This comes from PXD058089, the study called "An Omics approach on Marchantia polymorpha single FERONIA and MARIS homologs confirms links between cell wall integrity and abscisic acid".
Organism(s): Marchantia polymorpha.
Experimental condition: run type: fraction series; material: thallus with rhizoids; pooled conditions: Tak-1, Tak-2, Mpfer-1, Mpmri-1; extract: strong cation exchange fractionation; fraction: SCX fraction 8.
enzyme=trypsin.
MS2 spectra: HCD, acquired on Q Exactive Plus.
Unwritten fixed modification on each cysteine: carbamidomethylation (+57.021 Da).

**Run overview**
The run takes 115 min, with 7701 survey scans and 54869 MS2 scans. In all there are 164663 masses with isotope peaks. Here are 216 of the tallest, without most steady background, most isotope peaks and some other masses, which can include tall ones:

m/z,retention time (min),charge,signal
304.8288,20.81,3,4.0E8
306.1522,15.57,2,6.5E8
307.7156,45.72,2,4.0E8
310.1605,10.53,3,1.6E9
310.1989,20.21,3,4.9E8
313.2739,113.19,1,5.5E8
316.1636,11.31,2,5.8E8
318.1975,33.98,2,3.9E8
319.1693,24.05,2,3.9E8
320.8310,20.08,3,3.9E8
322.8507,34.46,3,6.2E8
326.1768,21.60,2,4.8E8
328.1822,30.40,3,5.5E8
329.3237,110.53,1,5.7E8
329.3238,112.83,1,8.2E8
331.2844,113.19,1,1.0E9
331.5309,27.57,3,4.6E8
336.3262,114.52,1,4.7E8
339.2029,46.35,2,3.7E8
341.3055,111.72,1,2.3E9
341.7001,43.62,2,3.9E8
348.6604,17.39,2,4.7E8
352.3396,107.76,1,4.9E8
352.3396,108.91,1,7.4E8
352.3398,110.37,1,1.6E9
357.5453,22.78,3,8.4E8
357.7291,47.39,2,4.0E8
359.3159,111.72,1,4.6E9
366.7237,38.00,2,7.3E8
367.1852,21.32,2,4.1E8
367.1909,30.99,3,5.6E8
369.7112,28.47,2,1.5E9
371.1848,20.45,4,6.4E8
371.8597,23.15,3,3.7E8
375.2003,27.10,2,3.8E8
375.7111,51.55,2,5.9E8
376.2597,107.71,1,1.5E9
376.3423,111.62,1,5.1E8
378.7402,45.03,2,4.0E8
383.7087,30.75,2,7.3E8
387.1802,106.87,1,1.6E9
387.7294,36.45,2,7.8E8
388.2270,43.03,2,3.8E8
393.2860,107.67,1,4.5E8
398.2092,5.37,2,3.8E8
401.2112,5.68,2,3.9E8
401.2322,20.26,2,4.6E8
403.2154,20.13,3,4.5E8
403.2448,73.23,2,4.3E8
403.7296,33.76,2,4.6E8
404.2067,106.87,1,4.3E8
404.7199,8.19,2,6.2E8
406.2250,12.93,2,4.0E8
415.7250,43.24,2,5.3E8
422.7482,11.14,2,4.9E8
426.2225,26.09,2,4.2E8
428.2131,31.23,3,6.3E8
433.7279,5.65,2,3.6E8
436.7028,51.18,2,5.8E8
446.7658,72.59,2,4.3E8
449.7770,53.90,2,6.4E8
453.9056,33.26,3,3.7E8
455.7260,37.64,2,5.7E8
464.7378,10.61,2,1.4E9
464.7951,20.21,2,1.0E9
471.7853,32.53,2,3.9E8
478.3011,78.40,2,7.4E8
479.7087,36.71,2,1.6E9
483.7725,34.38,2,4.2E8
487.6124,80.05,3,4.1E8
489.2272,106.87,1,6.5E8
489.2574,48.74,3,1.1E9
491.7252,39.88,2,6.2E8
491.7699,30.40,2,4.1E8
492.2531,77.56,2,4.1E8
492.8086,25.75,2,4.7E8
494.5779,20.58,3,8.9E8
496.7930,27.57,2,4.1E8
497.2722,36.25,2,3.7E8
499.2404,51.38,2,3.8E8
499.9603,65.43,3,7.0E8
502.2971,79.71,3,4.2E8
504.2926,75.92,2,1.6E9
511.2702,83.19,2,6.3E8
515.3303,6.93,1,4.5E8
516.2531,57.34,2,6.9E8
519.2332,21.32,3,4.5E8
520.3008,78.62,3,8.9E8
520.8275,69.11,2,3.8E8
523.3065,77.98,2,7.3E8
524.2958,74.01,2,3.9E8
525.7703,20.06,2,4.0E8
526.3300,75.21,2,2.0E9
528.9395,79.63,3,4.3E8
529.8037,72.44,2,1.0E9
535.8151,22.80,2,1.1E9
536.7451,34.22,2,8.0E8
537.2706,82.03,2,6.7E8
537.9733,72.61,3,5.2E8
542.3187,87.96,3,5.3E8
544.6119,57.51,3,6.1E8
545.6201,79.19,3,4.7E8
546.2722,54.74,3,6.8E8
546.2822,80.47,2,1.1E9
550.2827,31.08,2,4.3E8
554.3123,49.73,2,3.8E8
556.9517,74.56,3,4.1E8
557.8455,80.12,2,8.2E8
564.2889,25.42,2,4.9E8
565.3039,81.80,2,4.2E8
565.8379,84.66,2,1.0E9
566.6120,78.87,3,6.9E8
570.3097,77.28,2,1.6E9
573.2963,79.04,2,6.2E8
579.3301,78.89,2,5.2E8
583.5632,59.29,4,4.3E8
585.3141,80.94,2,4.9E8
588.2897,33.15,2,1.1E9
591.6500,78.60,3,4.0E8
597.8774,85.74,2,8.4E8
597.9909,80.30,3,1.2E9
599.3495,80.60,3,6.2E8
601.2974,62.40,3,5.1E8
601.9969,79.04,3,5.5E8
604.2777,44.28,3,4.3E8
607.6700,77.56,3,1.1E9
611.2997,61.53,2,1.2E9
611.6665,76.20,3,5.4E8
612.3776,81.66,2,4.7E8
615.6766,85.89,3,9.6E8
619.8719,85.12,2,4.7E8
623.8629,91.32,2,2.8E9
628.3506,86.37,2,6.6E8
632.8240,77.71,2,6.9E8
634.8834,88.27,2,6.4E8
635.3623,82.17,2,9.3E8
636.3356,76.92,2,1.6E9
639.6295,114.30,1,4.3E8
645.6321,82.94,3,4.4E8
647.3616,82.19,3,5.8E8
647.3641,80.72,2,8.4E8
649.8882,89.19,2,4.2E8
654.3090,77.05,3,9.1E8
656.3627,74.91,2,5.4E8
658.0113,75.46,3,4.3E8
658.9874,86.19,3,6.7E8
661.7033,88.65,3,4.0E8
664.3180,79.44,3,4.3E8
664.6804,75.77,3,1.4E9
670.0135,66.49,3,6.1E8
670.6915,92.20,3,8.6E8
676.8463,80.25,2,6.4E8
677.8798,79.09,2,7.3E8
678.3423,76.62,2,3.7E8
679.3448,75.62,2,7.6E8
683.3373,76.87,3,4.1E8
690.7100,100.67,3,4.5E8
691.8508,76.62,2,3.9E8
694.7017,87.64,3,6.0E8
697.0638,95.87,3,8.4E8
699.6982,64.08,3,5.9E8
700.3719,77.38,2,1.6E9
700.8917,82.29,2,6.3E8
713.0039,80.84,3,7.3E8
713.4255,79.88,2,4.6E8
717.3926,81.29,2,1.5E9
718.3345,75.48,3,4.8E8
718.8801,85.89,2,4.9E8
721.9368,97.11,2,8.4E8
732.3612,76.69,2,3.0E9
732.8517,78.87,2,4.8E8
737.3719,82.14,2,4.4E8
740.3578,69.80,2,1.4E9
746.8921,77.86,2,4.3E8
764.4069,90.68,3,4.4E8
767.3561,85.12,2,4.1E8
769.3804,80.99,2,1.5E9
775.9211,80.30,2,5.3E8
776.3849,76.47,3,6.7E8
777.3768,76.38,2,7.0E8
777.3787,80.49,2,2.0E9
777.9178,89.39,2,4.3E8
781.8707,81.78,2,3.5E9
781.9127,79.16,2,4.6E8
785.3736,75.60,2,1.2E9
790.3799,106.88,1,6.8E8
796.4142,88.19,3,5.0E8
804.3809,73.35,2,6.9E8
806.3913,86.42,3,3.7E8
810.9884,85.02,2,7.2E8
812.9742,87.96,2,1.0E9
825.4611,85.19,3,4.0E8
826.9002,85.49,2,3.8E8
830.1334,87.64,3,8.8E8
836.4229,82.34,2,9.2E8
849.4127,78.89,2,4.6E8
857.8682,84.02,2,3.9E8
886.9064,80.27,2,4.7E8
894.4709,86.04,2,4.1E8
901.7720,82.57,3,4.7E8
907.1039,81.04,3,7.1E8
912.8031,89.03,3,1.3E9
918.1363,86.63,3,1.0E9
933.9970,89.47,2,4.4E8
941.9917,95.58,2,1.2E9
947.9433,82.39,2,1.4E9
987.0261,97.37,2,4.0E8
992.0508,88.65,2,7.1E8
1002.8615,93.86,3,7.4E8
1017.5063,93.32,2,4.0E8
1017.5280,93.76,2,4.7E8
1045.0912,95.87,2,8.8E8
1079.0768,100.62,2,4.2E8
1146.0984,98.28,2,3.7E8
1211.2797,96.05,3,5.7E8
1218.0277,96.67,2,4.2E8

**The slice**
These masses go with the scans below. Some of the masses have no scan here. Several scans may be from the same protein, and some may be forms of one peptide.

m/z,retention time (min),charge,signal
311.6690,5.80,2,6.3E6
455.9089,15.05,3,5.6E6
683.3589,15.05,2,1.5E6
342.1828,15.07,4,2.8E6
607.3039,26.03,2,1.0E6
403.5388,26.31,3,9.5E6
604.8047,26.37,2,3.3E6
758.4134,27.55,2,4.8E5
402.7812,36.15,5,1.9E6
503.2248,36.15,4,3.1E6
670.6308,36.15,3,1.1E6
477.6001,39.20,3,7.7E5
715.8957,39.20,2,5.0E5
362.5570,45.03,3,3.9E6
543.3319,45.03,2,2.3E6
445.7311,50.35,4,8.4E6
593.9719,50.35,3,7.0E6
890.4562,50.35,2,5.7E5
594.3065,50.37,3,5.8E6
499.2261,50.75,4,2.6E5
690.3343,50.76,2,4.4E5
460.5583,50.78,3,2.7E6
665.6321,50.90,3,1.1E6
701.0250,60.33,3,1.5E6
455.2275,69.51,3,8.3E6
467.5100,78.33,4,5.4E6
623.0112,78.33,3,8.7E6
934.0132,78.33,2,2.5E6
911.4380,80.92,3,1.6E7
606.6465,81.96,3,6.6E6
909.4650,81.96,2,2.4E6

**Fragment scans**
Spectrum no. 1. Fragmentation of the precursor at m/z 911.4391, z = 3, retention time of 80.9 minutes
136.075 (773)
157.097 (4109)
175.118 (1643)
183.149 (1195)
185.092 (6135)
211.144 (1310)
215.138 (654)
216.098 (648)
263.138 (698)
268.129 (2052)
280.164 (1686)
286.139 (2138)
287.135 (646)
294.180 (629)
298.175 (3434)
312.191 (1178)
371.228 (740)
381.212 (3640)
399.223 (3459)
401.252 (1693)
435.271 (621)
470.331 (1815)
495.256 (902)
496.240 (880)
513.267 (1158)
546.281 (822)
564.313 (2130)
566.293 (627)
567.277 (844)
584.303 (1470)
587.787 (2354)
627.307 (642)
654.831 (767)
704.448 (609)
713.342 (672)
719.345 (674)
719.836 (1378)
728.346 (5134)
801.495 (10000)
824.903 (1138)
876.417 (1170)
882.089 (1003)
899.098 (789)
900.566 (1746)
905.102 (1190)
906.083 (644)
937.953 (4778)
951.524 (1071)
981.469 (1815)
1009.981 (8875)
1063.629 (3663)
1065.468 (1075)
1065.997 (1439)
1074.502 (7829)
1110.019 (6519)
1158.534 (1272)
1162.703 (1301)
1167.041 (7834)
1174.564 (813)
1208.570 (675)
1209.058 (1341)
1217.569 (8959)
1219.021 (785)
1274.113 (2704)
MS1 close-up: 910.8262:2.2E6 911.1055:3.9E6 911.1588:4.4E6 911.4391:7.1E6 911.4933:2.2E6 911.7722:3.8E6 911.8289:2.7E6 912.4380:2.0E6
ID: SPLTNAEGSPEWIEEQRQDEFLR isolated at M+1, 0.99
Protein: Uncharacterized protein (AXG93_1420s1150, A0A176VY93)
Labelled peaks: 157.097: a2, 175.118: y1, 183.149: int. PL-CO, 185.092: b2, 211.144: int. PL, 215.138: int. LT, 216.098: int. TN, 280.164: b3-H2O, 287.135: int. TNA, 294.180: int. PLT-H2O, 298.175: b3, 312.191: int. PLT, 371.228: a4, 381.212: b4-H2O, 399.223: b4, 435.271: y3, 495.256: b5-H2O, 496.240: b5-NH3, 513.267: b5, 546.281: y8++, 564.313: y4, 566.293: b6-H2O, 567.277: b6-NH3, 584.303: b6, 713.342: b7, 824.903: y12++, 882.089: y22+++, 905.102: prec-H2O+++, 937.953: y14++, 981.469: y15++, 1009.981: y16++, 1065.997: y17-NH3++, 1074.502: y17++, 1110.019: y18++, 1158.534: y19-NH3++, 1167.041: y19++, 1208.570: y20-H2O++, 1209.058: y20-NH3++, 1217.569: y20++, 1274.113: y21++

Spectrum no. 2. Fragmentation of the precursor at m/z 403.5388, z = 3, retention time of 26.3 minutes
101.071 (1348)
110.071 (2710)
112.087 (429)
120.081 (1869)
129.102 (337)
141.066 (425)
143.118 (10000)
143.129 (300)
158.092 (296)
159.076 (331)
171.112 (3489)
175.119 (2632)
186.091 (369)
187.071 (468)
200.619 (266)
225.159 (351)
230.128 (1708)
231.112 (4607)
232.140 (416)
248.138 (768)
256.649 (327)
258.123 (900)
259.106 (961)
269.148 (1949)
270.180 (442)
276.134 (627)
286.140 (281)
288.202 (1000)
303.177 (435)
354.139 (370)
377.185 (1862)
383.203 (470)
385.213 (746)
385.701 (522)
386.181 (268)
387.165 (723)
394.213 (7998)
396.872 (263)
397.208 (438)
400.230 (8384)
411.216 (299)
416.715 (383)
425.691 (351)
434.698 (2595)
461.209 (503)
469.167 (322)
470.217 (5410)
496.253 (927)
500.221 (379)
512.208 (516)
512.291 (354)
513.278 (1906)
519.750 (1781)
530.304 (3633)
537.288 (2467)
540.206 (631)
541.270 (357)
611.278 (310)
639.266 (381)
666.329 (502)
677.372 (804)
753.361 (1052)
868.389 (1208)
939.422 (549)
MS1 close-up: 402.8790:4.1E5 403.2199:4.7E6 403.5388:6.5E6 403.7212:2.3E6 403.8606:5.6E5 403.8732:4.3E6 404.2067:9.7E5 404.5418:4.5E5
ID: GLVADSEHPAGR, 0.99
Protein: Uncharacterized protein (AXG93_1420s1150, A0A176VY93)
Labelled peaks: 110.071: H immonium, 112.087: R-NH3 immonium, 143.118: a2, 158.092: y1-NH3, 159.076: int. AD-CO, 171.112: b2, 175.119: y1, 187.071: int. AD, 200.619: y4++, 232.140: y2, 269.148: y5++, 270.180: b3, 286.140: int. VAD, 303.177: y3, 354.139: int. SEH, 377.185: y7++, 383.203: y4-NH3, 400.230: y4, 425.691: y8-H2O++, 434.698: y8++, 461.209: y9-H2O++, 469.167: int. DSEH, 470.217: y9++, 519.750: y10++, 537.288: y5, 666.329: y6, 753.361: y7, 868.389: y8, 939.422: y9

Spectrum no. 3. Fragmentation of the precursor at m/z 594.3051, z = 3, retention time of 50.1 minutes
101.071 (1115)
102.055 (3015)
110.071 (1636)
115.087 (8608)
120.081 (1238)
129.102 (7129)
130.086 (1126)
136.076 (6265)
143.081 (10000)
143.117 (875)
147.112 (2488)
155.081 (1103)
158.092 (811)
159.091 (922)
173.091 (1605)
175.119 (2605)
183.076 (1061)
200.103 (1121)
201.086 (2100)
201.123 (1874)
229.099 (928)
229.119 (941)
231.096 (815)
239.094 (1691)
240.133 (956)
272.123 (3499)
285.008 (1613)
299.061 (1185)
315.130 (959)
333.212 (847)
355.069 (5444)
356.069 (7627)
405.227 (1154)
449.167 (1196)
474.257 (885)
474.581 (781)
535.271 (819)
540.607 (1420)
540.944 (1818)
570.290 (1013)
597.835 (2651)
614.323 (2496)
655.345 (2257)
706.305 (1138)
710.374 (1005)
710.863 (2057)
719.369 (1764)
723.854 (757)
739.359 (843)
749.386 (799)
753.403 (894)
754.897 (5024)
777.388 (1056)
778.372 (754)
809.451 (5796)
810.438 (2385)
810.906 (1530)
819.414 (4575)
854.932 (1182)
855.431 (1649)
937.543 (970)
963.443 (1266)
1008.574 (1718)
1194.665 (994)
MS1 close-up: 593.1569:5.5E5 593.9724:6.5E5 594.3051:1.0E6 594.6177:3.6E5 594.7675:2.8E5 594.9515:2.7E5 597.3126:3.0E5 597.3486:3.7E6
ID: AAEAQDWAKPHLESVK isolated at M+1, 0.99
Protein: Uncharacterized protein (AXG93_3128s1140, A0A176WED1)
Labelled peaks: 101.071: Q immonium, 102.055: E immonium, 110.071: H immonium, 115.087: a2, 129.102: y1-H2O, 130.086: y1-NH3, 143.081: b2, 147.112: y1, 159.091: W immonium, 173.091: int. AE-CO, 183.076: int. AE-H2O, 200.103: int. AQ, 201.086: int. AE, 272.123: b3, 315.130: int. AQD, 333.212: y3, 405.227: y7++, 570.290: y15+++, 597.835: y10++, 655.345: y11++, 710.374: y12-H2O++, 710.863: y12-NH3++, 719.369: y12++, 754.897: y13++, 809.451: y7, 810.906: y14-NH3++, 819.414: y14++, 854.932: y15++, 855.431: y15++ 13C, 937.543: y8, 1008.574: y9, 1194.665: y10

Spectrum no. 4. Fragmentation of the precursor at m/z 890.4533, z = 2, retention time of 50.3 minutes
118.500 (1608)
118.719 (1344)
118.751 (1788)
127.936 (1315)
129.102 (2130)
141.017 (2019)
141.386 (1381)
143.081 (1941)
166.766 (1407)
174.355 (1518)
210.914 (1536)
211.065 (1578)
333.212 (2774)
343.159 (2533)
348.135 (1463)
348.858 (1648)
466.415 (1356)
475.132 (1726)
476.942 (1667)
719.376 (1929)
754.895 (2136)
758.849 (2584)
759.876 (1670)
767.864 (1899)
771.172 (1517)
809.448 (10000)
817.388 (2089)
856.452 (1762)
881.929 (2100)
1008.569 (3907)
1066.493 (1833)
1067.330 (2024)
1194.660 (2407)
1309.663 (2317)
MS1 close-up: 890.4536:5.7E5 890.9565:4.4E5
ID: AAEAQDWAKPHLESVK, 0.99
Protein: Uncharacterized protein (AXG93_3128s1140, A0A176WED1)
Labelled peaks: 129.102: y1-H2O, 143.081: b2, 333.212: y3, 343.159: b4, 719.376: y12++, 754.895: y13++, 767.864: b14++, 809.448: y7, 881.929: prec-NH3++, 1008.569: y9, 1194.660: y10

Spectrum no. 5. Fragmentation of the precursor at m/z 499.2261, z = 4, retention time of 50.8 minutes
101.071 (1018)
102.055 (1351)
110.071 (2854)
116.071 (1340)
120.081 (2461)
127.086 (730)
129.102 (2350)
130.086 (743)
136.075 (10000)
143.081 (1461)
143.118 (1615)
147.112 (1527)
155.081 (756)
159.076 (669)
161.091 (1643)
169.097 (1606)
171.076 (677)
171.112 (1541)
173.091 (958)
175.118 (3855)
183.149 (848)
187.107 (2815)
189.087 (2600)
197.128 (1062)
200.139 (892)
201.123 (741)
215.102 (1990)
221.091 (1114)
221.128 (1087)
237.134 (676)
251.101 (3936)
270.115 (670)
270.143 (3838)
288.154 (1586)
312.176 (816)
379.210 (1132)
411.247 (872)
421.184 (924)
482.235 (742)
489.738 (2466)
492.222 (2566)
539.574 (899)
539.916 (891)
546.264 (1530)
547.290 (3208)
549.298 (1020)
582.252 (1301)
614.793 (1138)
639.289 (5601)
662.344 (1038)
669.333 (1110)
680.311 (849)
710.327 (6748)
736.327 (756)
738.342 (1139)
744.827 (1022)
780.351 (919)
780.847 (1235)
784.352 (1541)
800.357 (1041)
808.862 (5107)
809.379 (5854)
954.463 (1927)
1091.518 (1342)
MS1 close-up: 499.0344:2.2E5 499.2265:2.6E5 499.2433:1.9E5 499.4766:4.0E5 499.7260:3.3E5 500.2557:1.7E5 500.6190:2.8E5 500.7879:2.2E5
ID: VDYGAEMHHGIDEEVHR, 0.99
Protein: Uncharacterized protein (AXG93_1420s1150, A0A176VY93)
Labelled peaks: 102.055: E immonium, 110.071: H immonium, 136.075: Y immonium, 175.118: y1, 187.107: a2, 215.102: b2, 312.176: y2, 411.247: y3, 539.574: y14+++, 546.264: y9++, 614.793: y10++, 669.333: y5, 680.311: y11++, 736.327: y12-NH3++, 744.827: y12++, 780.351: y13++, 780.847: y13++ 13C, 784.352: y6, 800.357: y14-NH3++, 808.862: y14++, 954.463: y8, 1091.518: y9

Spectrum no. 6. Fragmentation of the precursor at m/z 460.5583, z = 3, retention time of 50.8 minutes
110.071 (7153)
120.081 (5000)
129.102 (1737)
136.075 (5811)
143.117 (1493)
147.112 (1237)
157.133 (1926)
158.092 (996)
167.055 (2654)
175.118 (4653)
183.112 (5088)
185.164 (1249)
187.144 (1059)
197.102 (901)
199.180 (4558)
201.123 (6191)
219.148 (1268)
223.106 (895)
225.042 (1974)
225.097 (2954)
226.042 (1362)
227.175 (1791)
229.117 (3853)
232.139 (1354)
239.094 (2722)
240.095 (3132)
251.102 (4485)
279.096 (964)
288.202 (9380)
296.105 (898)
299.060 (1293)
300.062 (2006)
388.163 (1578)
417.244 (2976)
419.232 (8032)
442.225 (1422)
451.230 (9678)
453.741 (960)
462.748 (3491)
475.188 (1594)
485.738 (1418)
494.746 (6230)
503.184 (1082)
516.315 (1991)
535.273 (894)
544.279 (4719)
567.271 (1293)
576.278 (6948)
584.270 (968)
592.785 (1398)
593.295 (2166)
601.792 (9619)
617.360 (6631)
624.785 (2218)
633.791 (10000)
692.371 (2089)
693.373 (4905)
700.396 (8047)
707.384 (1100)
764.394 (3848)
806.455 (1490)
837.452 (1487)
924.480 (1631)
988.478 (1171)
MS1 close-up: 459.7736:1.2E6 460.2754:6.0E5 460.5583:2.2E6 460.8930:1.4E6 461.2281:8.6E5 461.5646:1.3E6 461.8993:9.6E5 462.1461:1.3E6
ID: LDYSHM[+15.9949]TVELR, 0.99
Protein: Uncharacterized protein (AXG93_1200s1620, A0A176WJA1)
Labelled peaks: 110.071: H immonium, 136.075: Y immonium, 158.092: y1-NH3, 175.118: y1, 197.102: int. SH-CO, 201.123: a2, 223.106: int. YS-CO, 225.097: int. SH, 229.117: b2, 251.102: int. YS, 279.096: int. DY, 288.202: y2, 388.163: int. YSH, 417.244: y3, 419.232: y7-CH4SO++, 442.225: y7-H2O++, 451.230: y7++, 462.748: y8-CH4SO++, 485.738: y8-H2O++, 494.746: y8++, 503.184: int. DYSH, 516.315: y4, 544.279: y9-CH4SO++, 567.271: y9-H2O++, 576.278: y9++, 601.792: y10-CH4SO++, 617.360: y5, 624.785: y10-H2O++, 633.791: y10++, 700.396: y6-CH4SO, 764.394: y6, 837.452: y7-CH4SO, 988.478: y8

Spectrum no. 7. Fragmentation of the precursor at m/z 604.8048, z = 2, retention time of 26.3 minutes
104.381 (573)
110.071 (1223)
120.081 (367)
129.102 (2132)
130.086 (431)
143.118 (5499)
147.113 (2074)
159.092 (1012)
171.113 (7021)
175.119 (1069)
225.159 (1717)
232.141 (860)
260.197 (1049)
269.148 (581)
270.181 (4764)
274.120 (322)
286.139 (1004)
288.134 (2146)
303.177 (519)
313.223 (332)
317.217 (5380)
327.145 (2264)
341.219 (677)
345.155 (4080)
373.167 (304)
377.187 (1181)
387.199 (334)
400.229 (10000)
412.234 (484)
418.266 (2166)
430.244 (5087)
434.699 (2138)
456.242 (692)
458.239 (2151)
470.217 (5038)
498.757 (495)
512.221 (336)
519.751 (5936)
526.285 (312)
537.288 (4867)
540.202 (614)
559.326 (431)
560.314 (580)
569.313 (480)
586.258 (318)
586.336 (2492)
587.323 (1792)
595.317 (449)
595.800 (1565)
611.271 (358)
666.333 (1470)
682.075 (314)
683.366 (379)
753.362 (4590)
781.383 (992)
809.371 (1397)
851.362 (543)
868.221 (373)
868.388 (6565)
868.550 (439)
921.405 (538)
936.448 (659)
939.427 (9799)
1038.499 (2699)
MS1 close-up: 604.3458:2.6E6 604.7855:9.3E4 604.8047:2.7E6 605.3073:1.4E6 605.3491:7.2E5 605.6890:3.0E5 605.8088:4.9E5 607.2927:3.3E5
The same neutral mass as scan 2, in a different charge state and at about the same time. Recurring here: that scan's y6, y7, y7++, y8, y8++, y9, y9++ and y10++.
ID: GLVADSEHPAGR, 0.99
Protein: Uncharacterized protein (AXG93_1420s1150, A0A176VY93)
Labelled peaks: 110.071: H immonium, 143.118: a2, 171.113: b2, 175.119: y1, 232.141: y2, 270.181: b3, 286.139: int. VAD, 303.177: y3, 313.223: a4, 341.219: b4, 377.187: y7++, 400.229: y4, 434.699: y8++, 456.242: b5, 470.217: y9++, 519.751: y10++, 537.288: y5, 595.800: prec-H2O++, 666.333: y6, 753.362: y7, 781.383: a8, 809.371: b8, 851.362: y8-NH3, 868.388: y8, 939.427: y9, 1038.499: y10

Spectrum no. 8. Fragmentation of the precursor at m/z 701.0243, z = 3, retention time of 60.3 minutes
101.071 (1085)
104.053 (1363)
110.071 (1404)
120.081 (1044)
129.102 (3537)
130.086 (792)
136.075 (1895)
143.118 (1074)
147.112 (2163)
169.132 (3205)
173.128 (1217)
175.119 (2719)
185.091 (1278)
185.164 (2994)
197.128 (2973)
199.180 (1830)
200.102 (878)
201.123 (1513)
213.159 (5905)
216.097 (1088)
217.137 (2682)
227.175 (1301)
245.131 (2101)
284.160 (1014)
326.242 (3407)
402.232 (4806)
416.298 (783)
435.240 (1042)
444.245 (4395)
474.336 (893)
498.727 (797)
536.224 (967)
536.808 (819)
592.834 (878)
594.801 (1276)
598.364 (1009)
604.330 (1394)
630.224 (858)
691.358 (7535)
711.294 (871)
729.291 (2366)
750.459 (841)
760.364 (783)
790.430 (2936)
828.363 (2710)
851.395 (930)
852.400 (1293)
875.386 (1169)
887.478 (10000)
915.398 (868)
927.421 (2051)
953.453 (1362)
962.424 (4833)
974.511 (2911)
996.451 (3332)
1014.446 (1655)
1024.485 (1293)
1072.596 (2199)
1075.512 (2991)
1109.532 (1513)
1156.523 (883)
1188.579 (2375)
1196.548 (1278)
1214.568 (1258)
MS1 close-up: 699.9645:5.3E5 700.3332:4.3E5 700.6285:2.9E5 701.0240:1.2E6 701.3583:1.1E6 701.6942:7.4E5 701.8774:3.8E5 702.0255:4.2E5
ID: GTCSSHVVVSLSPVSTTPSAK, 0.99
Protein: Uncharacterized protein (AXG93_1200s1620, A0A176WJA1)
Labelled peaks: 110.071: H immonium, 129.102: y1-H2O, 130.086: y1-NH3, 147.112: y1, 169.132: int. PV-CO, 185.091: int. SP, 197.128: int. PV, 201.123: y2-NH3, 284.160: int. SPV, 402.232: y4, 435.240: y9-H2O++, 444.245: y9++, 498.727: b10-H2O++, 604.330: y6, 630.224: b6, 691.358: y7, 711.294: b7-H2O, 729.291: b7, 790.430: y8, 828.363: b8, 887.478: y9, 927.421: b9, 974.511: y10, 996.451: b10-H2O, 1014.446: b10, 1109.532: b11-H2O, 1196.548: b12-H2O, 1214.568: b12

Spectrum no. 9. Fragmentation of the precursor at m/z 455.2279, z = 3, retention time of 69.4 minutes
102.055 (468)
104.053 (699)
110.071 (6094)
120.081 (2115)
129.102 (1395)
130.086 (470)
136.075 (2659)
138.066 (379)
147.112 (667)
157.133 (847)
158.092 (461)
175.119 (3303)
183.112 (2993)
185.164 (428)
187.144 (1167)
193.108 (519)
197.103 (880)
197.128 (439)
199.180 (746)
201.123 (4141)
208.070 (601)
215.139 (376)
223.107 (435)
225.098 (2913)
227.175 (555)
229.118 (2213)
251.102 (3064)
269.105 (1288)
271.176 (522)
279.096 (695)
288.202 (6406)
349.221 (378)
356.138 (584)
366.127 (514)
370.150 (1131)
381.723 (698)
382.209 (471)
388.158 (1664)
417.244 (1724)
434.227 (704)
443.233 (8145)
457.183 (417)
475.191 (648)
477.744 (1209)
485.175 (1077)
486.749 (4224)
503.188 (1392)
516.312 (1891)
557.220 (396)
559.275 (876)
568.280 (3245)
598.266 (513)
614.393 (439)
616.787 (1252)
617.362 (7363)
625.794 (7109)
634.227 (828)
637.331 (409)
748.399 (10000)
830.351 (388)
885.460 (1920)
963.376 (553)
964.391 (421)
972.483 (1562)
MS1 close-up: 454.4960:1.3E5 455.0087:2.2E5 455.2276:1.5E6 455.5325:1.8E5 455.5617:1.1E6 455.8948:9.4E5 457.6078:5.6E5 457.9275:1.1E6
Against scan 6, the neutral mass is about 15.99 Da lighter. The peaks in common include that scan's b2, y1, y2, y3, y4 and y5. Moved by the same mass, divided by the ion's charge: that scan's y6 to 748.399, y7++ to 443.233, y8 to 972.483, y8++ to 486.749, y9++ to 568.280.
ID: LDYSHMTVELR, 0.99
Protein: Uncharacterized protein (AXG93_1200s1620, A0A176WJA1)
Labelled peaks: 102.055: E immonium, 104.053: M immonium, 110.071: H immonium, 136.075: Y immonium, 158.092: y1-NH3, 175.119: y1, 197.103: int. SH-CO, 201.123: a2, 223.107: int. YS-CO, 225.098: int. SH, 229.118: b2, 251.102: int. YS, 269.105: int. HM, 271.176: y2-NH3, 279.096: int. DY, 288.202: y2, 356.138: int. SHM, 366.127: int. DYS, 370.150: int. YSH-H2O, 388.158: int. YSH, 417.244: y3, 434.227: y7-H2O++, 443.233: y7++, 457.183: int. SHMT, 477.744: y8-H2O++, 486.749: y8++, 503.188: int. DYSH, 516.312: y4, 559.275: y9-H2O++, 568.280: y9++, 598.266: b5-H2O, 616.787: y10-H2O++, 617.362: y5, 625.794: y10++, 748.399: y6, 830.351: b7-H2O, 885.460: y7, 972.483: y8

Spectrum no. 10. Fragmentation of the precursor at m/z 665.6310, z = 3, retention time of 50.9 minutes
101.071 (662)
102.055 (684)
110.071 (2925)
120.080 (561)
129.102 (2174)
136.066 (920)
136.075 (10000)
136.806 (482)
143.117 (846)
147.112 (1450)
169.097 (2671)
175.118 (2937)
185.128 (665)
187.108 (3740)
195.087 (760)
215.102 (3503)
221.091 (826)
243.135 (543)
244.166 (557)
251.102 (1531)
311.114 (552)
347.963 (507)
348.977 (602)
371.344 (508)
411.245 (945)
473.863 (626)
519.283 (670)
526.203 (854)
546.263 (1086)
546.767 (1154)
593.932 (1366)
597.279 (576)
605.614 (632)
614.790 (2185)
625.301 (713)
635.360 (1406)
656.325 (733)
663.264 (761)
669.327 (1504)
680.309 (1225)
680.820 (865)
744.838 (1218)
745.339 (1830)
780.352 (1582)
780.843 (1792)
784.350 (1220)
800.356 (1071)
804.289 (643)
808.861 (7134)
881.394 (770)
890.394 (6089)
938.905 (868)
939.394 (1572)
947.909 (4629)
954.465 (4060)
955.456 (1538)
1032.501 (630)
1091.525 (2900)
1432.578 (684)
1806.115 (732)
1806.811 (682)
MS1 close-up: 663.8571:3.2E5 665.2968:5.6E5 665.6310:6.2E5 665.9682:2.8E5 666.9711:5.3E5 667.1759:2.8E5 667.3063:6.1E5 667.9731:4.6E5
ID: VDYGAEMHHGIDEEVHR isolated at M+1, 0.99
Protein: Uncharacterized protein (AXG93_1420s1150, A0A176VY93)
Labelled peaks: 102.055: E immonium, 110.071: H immonium, 136.075: Y immonium, 175.118: y1, 187.108: a2, 195.087: int. HG, 215.102: b2, 221.091: int. YG, 411.245: y3, 546.263: y9++, 546.767: y9++ 13C, 593.932: y15+++, 614.790: y10++, 669.327: y5, 680.309: y11++, 744.838: y12++, 745.339: y12++ 13C, 780.352: y13++, 784.350: y6, 800.356: y14-NH3++, 808.861: y14++, 881.394: y15-H2O++, 890.394: y15++, 938.905: y16-H2O++, 939.394: y16-NH3++, 947.909: y16++, 954.465: y8, 1091.525: y9

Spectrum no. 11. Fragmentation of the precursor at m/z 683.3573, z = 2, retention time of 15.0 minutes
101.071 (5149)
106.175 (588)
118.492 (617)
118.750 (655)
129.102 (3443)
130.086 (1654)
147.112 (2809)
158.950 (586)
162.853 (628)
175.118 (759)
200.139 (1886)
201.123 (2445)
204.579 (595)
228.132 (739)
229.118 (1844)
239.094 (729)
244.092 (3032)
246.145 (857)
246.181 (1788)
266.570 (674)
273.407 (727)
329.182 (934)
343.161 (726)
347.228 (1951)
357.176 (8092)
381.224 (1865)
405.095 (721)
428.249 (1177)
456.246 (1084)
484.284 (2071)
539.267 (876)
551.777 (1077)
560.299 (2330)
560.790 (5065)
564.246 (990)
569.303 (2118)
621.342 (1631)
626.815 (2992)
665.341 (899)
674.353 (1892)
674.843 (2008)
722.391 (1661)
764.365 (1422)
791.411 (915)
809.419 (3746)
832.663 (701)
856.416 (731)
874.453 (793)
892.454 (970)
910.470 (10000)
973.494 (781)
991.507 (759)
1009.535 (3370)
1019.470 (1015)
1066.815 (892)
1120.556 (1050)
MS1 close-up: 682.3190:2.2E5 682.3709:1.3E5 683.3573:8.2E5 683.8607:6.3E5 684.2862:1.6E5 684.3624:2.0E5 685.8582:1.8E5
ID: LDQVTSTHHTVK, 0.99
Protein: Uncharacterized protein (AXG93_1200s1620, A0A176WJA1)
Labelled peaks: 101.071: Q immonium, 129.102: y1-H2O, 130.086: y1-NH3, 147.112: y1, 200.139: int. QV-CO, 201.123: a2, 228.132: int. QV, 229.118: b2, 244.092: int. DQ, 246.181: y2, 329.182: a3, 343.161: int. DQV, 347.228: y3, 357.176: b3, 428.249: a4, 456.246: b4, 484.284: y4, 560.299: y10-H2O++, 560.790: y10-NH3++, 569.303: y10++, 621.342: y5, 626.815: y11++, 674.353: prec-H2O++, 674.843: prec-NH3++, 722.391: y6, 791.411: y7-H2O, 809.419: y7, 892.454: y8-H2O, 910.470: y8, 1009.535: y9

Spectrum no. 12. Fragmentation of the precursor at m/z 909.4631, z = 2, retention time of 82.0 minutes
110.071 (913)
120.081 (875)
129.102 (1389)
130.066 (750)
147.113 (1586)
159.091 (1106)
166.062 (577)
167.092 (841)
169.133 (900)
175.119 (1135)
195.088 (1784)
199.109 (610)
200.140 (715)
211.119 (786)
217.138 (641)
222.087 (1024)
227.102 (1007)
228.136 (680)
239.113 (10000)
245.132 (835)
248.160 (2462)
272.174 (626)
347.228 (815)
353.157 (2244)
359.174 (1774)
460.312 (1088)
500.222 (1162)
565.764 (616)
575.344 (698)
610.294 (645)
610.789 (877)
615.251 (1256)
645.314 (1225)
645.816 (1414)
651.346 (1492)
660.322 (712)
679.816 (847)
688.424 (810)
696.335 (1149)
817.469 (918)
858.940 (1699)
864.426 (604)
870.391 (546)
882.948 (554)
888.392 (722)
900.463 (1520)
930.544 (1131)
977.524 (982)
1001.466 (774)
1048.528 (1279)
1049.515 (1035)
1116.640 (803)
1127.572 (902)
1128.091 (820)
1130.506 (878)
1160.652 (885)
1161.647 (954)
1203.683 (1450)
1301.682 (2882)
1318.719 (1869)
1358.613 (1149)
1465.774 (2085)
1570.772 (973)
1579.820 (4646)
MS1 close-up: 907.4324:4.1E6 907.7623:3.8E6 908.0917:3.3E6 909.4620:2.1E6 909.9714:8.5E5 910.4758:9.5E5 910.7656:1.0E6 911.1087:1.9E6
ID: THNFDSSVLELDLVTK, 0.90
Protein: Uncharacterized protein (AXG93_1200s1620, A0A176WJA1)
Labelled peaks: 110.071: H immonium, 120.081: F immonium, 129.102: y1-H2O, 147.113: y1, 211.119: a2, 239.113: b2, 248.160: y2, 347.228: y3, 353.157: b3, 460.312: y4, 500.222: b4, 565.764: b10++, 575.344: y5, 615.251: b5, 651.346: y12-NH3++, 679.816: b12++, 688.424: y6, 817.469: y7, 858.940: y15++, 888.392: b8, 900.463: prec-H2O++, 930.544: y8, 1001.466: b9, 1116.640: y10, 1130.506: b10, 1203.683: y11, 1301.682: y12-NH3, 1318.719: y12, 1358.613: b12, 1465.774: y13, 1570.772: b14, 1579.820: y14

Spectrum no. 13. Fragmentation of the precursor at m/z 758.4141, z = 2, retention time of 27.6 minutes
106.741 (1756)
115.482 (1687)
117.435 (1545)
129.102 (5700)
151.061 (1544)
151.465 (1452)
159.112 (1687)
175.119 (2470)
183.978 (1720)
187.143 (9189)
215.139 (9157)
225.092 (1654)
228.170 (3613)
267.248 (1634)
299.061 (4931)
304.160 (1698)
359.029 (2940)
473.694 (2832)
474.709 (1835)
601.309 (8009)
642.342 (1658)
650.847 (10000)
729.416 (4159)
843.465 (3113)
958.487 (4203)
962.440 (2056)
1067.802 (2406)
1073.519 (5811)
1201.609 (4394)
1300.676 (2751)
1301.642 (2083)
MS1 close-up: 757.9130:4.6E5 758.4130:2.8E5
ID: TIVKDDNPSKIER isolated at M+1, 0.99
Protein: Uncharacterized protein (AXG93_1200s1620, A0A176WJA1)
Labelled peaks: 175.119: y1, 187.143: a2, 215.139: b2, 228.170: int. VK, 304.160: y2, 601.309: y10++, 650.847: y11++, 729.416: y6, 843.465: y7, 958.487: y8, 1073.519: y9, 1201.609: y10, 1300.676: y11

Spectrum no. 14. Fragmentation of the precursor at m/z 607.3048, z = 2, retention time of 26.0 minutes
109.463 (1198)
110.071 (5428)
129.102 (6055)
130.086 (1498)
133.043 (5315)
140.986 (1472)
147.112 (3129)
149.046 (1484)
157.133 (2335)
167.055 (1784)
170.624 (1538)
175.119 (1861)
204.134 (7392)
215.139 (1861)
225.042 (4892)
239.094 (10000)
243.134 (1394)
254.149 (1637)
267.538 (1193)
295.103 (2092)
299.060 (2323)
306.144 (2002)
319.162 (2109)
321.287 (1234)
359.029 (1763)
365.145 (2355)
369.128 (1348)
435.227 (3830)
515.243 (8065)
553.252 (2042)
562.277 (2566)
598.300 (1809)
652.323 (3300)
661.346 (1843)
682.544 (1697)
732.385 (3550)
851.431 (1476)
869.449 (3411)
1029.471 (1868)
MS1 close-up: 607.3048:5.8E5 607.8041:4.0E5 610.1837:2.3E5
ID: ALCHAVSGVDGK, 0.99
Protein: Uncharacterized protein (AXG93_1200s1620, A0A176WJA1)
Labelled peaks: 110.071: H immonium, 129.102: y1-H2O, 130.086: y1-NH3, 133.043: C(cam) immonium, 147.112: y1, 157.133: a2, 204.134: y2, 319.162: y3, 435.227: y9++, 515.243: y10++, 553.252: b5, 562.277: y6, 598.300: prec-H2O++, 652.323: b6, 661.346: y7, 732.385: y8, 851.431: y9-H2O, 869.449: y9, 1029.471: y10

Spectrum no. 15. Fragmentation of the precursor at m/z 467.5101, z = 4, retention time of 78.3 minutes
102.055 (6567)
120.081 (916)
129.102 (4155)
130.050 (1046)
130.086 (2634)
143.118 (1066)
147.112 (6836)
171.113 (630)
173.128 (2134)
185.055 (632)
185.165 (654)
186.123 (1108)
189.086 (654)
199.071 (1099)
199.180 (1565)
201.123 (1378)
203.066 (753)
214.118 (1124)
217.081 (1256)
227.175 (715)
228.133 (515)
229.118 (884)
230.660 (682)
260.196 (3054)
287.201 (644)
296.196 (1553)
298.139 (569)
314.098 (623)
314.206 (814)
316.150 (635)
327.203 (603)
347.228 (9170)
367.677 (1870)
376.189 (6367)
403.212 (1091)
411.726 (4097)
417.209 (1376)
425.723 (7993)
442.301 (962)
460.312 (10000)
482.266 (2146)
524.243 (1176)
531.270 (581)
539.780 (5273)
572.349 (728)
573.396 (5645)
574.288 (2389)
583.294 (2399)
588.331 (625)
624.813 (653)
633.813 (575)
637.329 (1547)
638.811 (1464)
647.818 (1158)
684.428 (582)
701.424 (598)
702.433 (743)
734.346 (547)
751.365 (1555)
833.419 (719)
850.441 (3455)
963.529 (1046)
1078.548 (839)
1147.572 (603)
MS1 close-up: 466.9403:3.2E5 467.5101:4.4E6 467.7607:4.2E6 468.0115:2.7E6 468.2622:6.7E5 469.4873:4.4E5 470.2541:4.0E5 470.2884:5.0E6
ID: KEEHINVIDSELLSLK, 0.99
Protein: Uncharacterized protein (AXG93_3128s1140, A0A176WED1)
Labelled peaks: 102.055: E immonium, 129.102: y1-H2O, 130.086: y1-NH3, 147.112: y1, 173.128: int. LS-CO, 185.055: int. DS-H2O, 186.123: int. NV-CO, 189.086: int. SE-CO, 199.071: int. SE-H2O, 199.180: int. LL-CO, 201.123: int. LS, 203.066: int. DS, 214.118: int. NV, 217.081: int. SE, 227.175: int. LL, 228.133: int. IN, 229.118: int. ID, 230.660: y4++, 260.196: y2, 287.201: y5++, 296.196: int. LLS-H2O, 298.139: int. IDS-H2O, 314.206: int. LLS, 316.150: int. IDS, 327.203: int. INV, 347.228: y3, 367.677: b6-NH3++, 376.189: b6++, 417.209: b7-NH3++, 425.723: b7++, 442.301: y4-H2O, 460.312: y4, 482.266: b8++, 524.243: b4, 531.270: b9-NH3++, 539.780: b9++, 573.396: y5, 574.288: b10-H2O++, 583.294: b10++, 637.329: b5, 638.811: b11-H2O++, 647.818: b11++, 684.428: y6-H2O, 702.433: y6, 734.346: b6-NH3, 751.365: b6, 833.419: b7-NH3, 850.441: b7, 963.529: b8, 1078.548: b9, 1147.572: b10-H2O

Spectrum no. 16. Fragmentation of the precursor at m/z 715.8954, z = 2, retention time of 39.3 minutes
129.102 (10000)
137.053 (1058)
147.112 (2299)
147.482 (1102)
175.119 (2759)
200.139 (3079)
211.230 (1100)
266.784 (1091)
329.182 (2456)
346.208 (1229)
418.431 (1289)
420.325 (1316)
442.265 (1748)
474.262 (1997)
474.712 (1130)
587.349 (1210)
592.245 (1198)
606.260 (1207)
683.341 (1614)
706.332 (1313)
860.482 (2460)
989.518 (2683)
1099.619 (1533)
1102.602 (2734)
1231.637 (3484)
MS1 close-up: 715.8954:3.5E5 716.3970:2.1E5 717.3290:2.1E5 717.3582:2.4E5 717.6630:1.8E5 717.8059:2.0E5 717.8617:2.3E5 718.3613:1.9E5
ID: AKELESSVLQAQK, 0.99
Protein: Uncharacterized protein (AXG93_3128s1140, A0A176WED1)
Labelled peaks: 129.102: y1-H2O, 147.112: y1, 200.139: b2, 329.182: b3, 346.208: y3, 442.265: b4, 474.262: y4, 587.349: y5, 860.482: y8, 989.518: y9, 1102.602: y10, 1231.637: y11

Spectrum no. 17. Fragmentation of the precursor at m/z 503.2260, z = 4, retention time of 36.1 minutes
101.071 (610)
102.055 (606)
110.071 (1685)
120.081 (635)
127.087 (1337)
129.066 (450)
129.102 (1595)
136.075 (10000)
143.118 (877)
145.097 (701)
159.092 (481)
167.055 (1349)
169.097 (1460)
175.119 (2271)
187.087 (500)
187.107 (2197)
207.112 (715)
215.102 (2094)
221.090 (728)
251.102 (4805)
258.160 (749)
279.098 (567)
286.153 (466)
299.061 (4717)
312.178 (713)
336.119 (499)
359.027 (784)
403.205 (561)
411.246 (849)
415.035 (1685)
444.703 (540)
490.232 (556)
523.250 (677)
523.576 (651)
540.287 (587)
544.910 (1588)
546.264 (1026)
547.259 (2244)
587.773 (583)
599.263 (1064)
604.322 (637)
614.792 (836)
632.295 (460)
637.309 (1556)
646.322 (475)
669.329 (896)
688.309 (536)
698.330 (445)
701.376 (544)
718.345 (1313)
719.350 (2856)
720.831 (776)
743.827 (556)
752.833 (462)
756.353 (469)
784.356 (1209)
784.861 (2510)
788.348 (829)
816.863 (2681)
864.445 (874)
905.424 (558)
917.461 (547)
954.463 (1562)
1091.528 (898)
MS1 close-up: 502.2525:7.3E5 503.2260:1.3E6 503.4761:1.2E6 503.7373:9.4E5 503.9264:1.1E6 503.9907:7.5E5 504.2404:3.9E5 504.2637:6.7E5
Relative to scan 5, the neutral mass is about 16.00 Da heavier. Recurring here: scan 5's y2, y3, y5, y6, y8, y9, y9++ and y10++. Moved by the same mass, divided by the ion's charge: scan 5's y11++ to 688.309, y12++ to 752.833, y13++ to 788.348, y14++ to 816.863, y14+++ to 544.910.
ID: VDYGAEM[+15.9949]HHGIDEEVHR, 0.99
Protein: Uncharacterized protein (AXG93_1420s1150, A0A176VY93)
Labelled peaks: 101.071: int. GA-CO, 102.055: E immonium, 110.071: H immonium, 129.066: int. GA, 136.075: Y immonium, 175.119: y1, 187.107: a2, 215.102: b2, 221.090: int. YG, 251.102: int. DY-CO, 279.098: int. DY, 312.178: y2, 336.119: int. DYG, 411.246: y3, 540.287: y4, 544.910: y14+++, 546.264: y9++, 599.263: y15+++, 614.792: y10++, 669.329: y5, 688.309: y11++, 720.831: y12-CH4SO++, 743.827: y12-H2O++, 752.833: y12++, 756.353: y13-CH4SO++, 784.356: y6, 784.861: y14-CH4SO++, 788.348: y13++, 816.863: y14++, 954.463: y8, 1091.528: y9

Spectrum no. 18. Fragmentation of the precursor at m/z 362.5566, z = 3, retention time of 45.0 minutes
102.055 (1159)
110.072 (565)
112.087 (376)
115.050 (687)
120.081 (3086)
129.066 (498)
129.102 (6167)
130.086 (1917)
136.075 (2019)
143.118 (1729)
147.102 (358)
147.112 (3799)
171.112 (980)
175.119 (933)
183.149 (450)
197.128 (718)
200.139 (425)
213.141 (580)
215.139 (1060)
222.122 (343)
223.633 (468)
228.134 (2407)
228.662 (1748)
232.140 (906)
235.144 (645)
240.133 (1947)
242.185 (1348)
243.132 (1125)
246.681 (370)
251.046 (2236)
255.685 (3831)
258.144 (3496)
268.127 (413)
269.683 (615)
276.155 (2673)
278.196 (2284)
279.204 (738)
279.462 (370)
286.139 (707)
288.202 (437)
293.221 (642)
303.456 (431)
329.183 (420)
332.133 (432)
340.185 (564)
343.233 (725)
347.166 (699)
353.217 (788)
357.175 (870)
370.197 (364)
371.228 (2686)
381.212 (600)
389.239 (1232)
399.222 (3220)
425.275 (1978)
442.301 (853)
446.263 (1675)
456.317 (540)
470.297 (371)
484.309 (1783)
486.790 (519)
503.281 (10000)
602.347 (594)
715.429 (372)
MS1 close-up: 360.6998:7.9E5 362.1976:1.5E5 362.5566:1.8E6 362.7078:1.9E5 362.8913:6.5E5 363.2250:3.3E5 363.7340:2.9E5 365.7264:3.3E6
ID: LKELVGGLEK, 0.99
Protein: Uncharacterized protein (AXG93_3128s1140, A0A176WED1)
Labelled peaks: 102.055: E immonium, 129.102: y1-H2O, 130.086: y1-NH3, 147.112: y1, 223.633: y4++, 228.134: int. GGL, 242.185: b2, 258.144: y2-H2O, 276.155: y2, 343.233: a3, 353.217: b3-H2O, 357.175: int. GGLE, 371.228: b3, 389.239: y3, 399.222: int. ELVG, 446.263: y4, 456.317: a4, 470.297: int. KELV, 484.309: b4, 486.790: y9++, 503.281: y5, 602.347: y6, 715.429: y7

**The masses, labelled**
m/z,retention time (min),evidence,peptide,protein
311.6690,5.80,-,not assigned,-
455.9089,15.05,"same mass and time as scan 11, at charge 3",LDQVTSTHHTVK,Uncharacterized protein (A0A176WJA1)
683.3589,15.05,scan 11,LDQVTSTHHTVK,Uncharacterized protein (A0A176WJA1)
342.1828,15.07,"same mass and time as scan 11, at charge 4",LDQVTSTHHTVK,Uncharacterized protein (A0A176WJA1)
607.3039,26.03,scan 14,ALCHAVSGVDGK,Uncharacterized protein (A0A176WJA1)
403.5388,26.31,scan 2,GLVADSEHPAGR,Uncharacterized protein (A0A176VY93)
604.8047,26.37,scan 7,GLVADSEHPAGR,Uncharacterized protein (A0A176VY93)
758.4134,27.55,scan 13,TIVKDDNPSKIER isolated at M+1,Uncharacterized protein (A0A176WJA1)
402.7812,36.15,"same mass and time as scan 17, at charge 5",VDYGAEM[+15.9949]HHGIDEEVHR,Uncharacterized protein (A0A176VY93)
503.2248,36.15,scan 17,VDYGAEM[+15.9949]HHGIDEEVHR,Uncharacterized protein (A0A176VY93)
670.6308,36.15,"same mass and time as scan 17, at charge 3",VDYGAEM[+15.9949]HHGIDEEVHR,Uncharacterized protein (A0A176VY93)
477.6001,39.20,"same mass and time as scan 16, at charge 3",AKELESSVLQAQK,Uncharacterized protein (A0A176WED1)
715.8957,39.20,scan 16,AKELESSVLQAQK,Uncharacterized protein (A0A176WED1)
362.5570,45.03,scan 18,LKELVGGLEK,Uncharacterized protein (A0A176WED1)
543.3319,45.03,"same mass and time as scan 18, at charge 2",LKELVGGLEK,Uncharacterized protein (A0A176WED1)
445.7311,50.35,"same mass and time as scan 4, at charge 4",AAEAQDWAKPHLESVK,Uncharacterized protein (A0A176WED1)
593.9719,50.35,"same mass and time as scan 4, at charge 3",AAEAQDWAKPHLESVK,Uncharacterized protein (A0A176WED1)
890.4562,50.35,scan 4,AAEAQDWAKPHLESVK,Uncharacterized protein (A0A176WED1)
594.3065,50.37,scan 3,AAEAQDWAKPHLESVK isolated at M+1,Uncharacterized protein (A0A176WED1)
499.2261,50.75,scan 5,VDYGAEMHHGIDEEVHR,Uncharacterized protein (A0A176VY93)
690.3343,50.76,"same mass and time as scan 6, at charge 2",LDYSHM[+15.9949]TVELR,Uncharacterized protein (A0A176WJA1)
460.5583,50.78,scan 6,LDYSHM[+15.9949]TVELR,Uncharacterized protein (A0A176WJA1)
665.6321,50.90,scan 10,VDYGAEMHHGIDEEVHR isolated at M+1,Uncharacterized protein (A0A176VY93)
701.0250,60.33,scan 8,GTCSSHVVVSLSPVSTTPSAK,Uncharacterized protein (A0A176WJA1)
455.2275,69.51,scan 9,LDYSHMTVELR,Uncharacterized protein (A0A176WJA1)
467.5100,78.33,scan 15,KEEHINVIDSELLSLK,Uncharacterized protein (A0A176WED1)
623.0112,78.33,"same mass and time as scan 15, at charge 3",KEEHINVIDSELLSLK,Uncharacterized protein (A0A176WED1)
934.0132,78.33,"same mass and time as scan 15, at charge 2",KEEHINVIDSELLSLK,Uncharacterized protein (A0A176WED1)
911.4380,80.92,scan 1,SPLTNAEGSPEWIEEQRQDEFLR isolated at M+1,Uncharacterized protein (A0A176VY93)
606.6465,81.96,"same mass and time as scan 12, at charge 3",THNFDSSVLELDLVTK,Uncharacterized protein (A0A176WJA1)
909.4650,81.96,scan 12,THNFDSSVLELDLVTK,Uncharacterized protein (A0A176WJA1)

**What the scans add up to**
- Scans 1, 2, 5, 7, 10 and 17: 3 peptides of Uncharacterized protein (AXG93_1420s1150, A0A176VY93). These scans cover residues 142-164 and 233-261 of its 358 residues.
- Scans 3, 4, 15, 16 and 18: 4 peptides of Uncharacterized protein (AXG93_3128s1140, A0A176WED1). These scans cover residues 107-116, 135-150, 173-185 and 303-318 of its 508 residues.
- Scans 6, 8, 9, 11, 12, 13 and 14: 6 peptides of Uncharacterized protein (AXG93_1200s1620, A0A176WJA1). These scans cover residues 54-64, 271-282, 370-381, 512-532, 1065-1077 and 1171-1186 of its 1266 residues.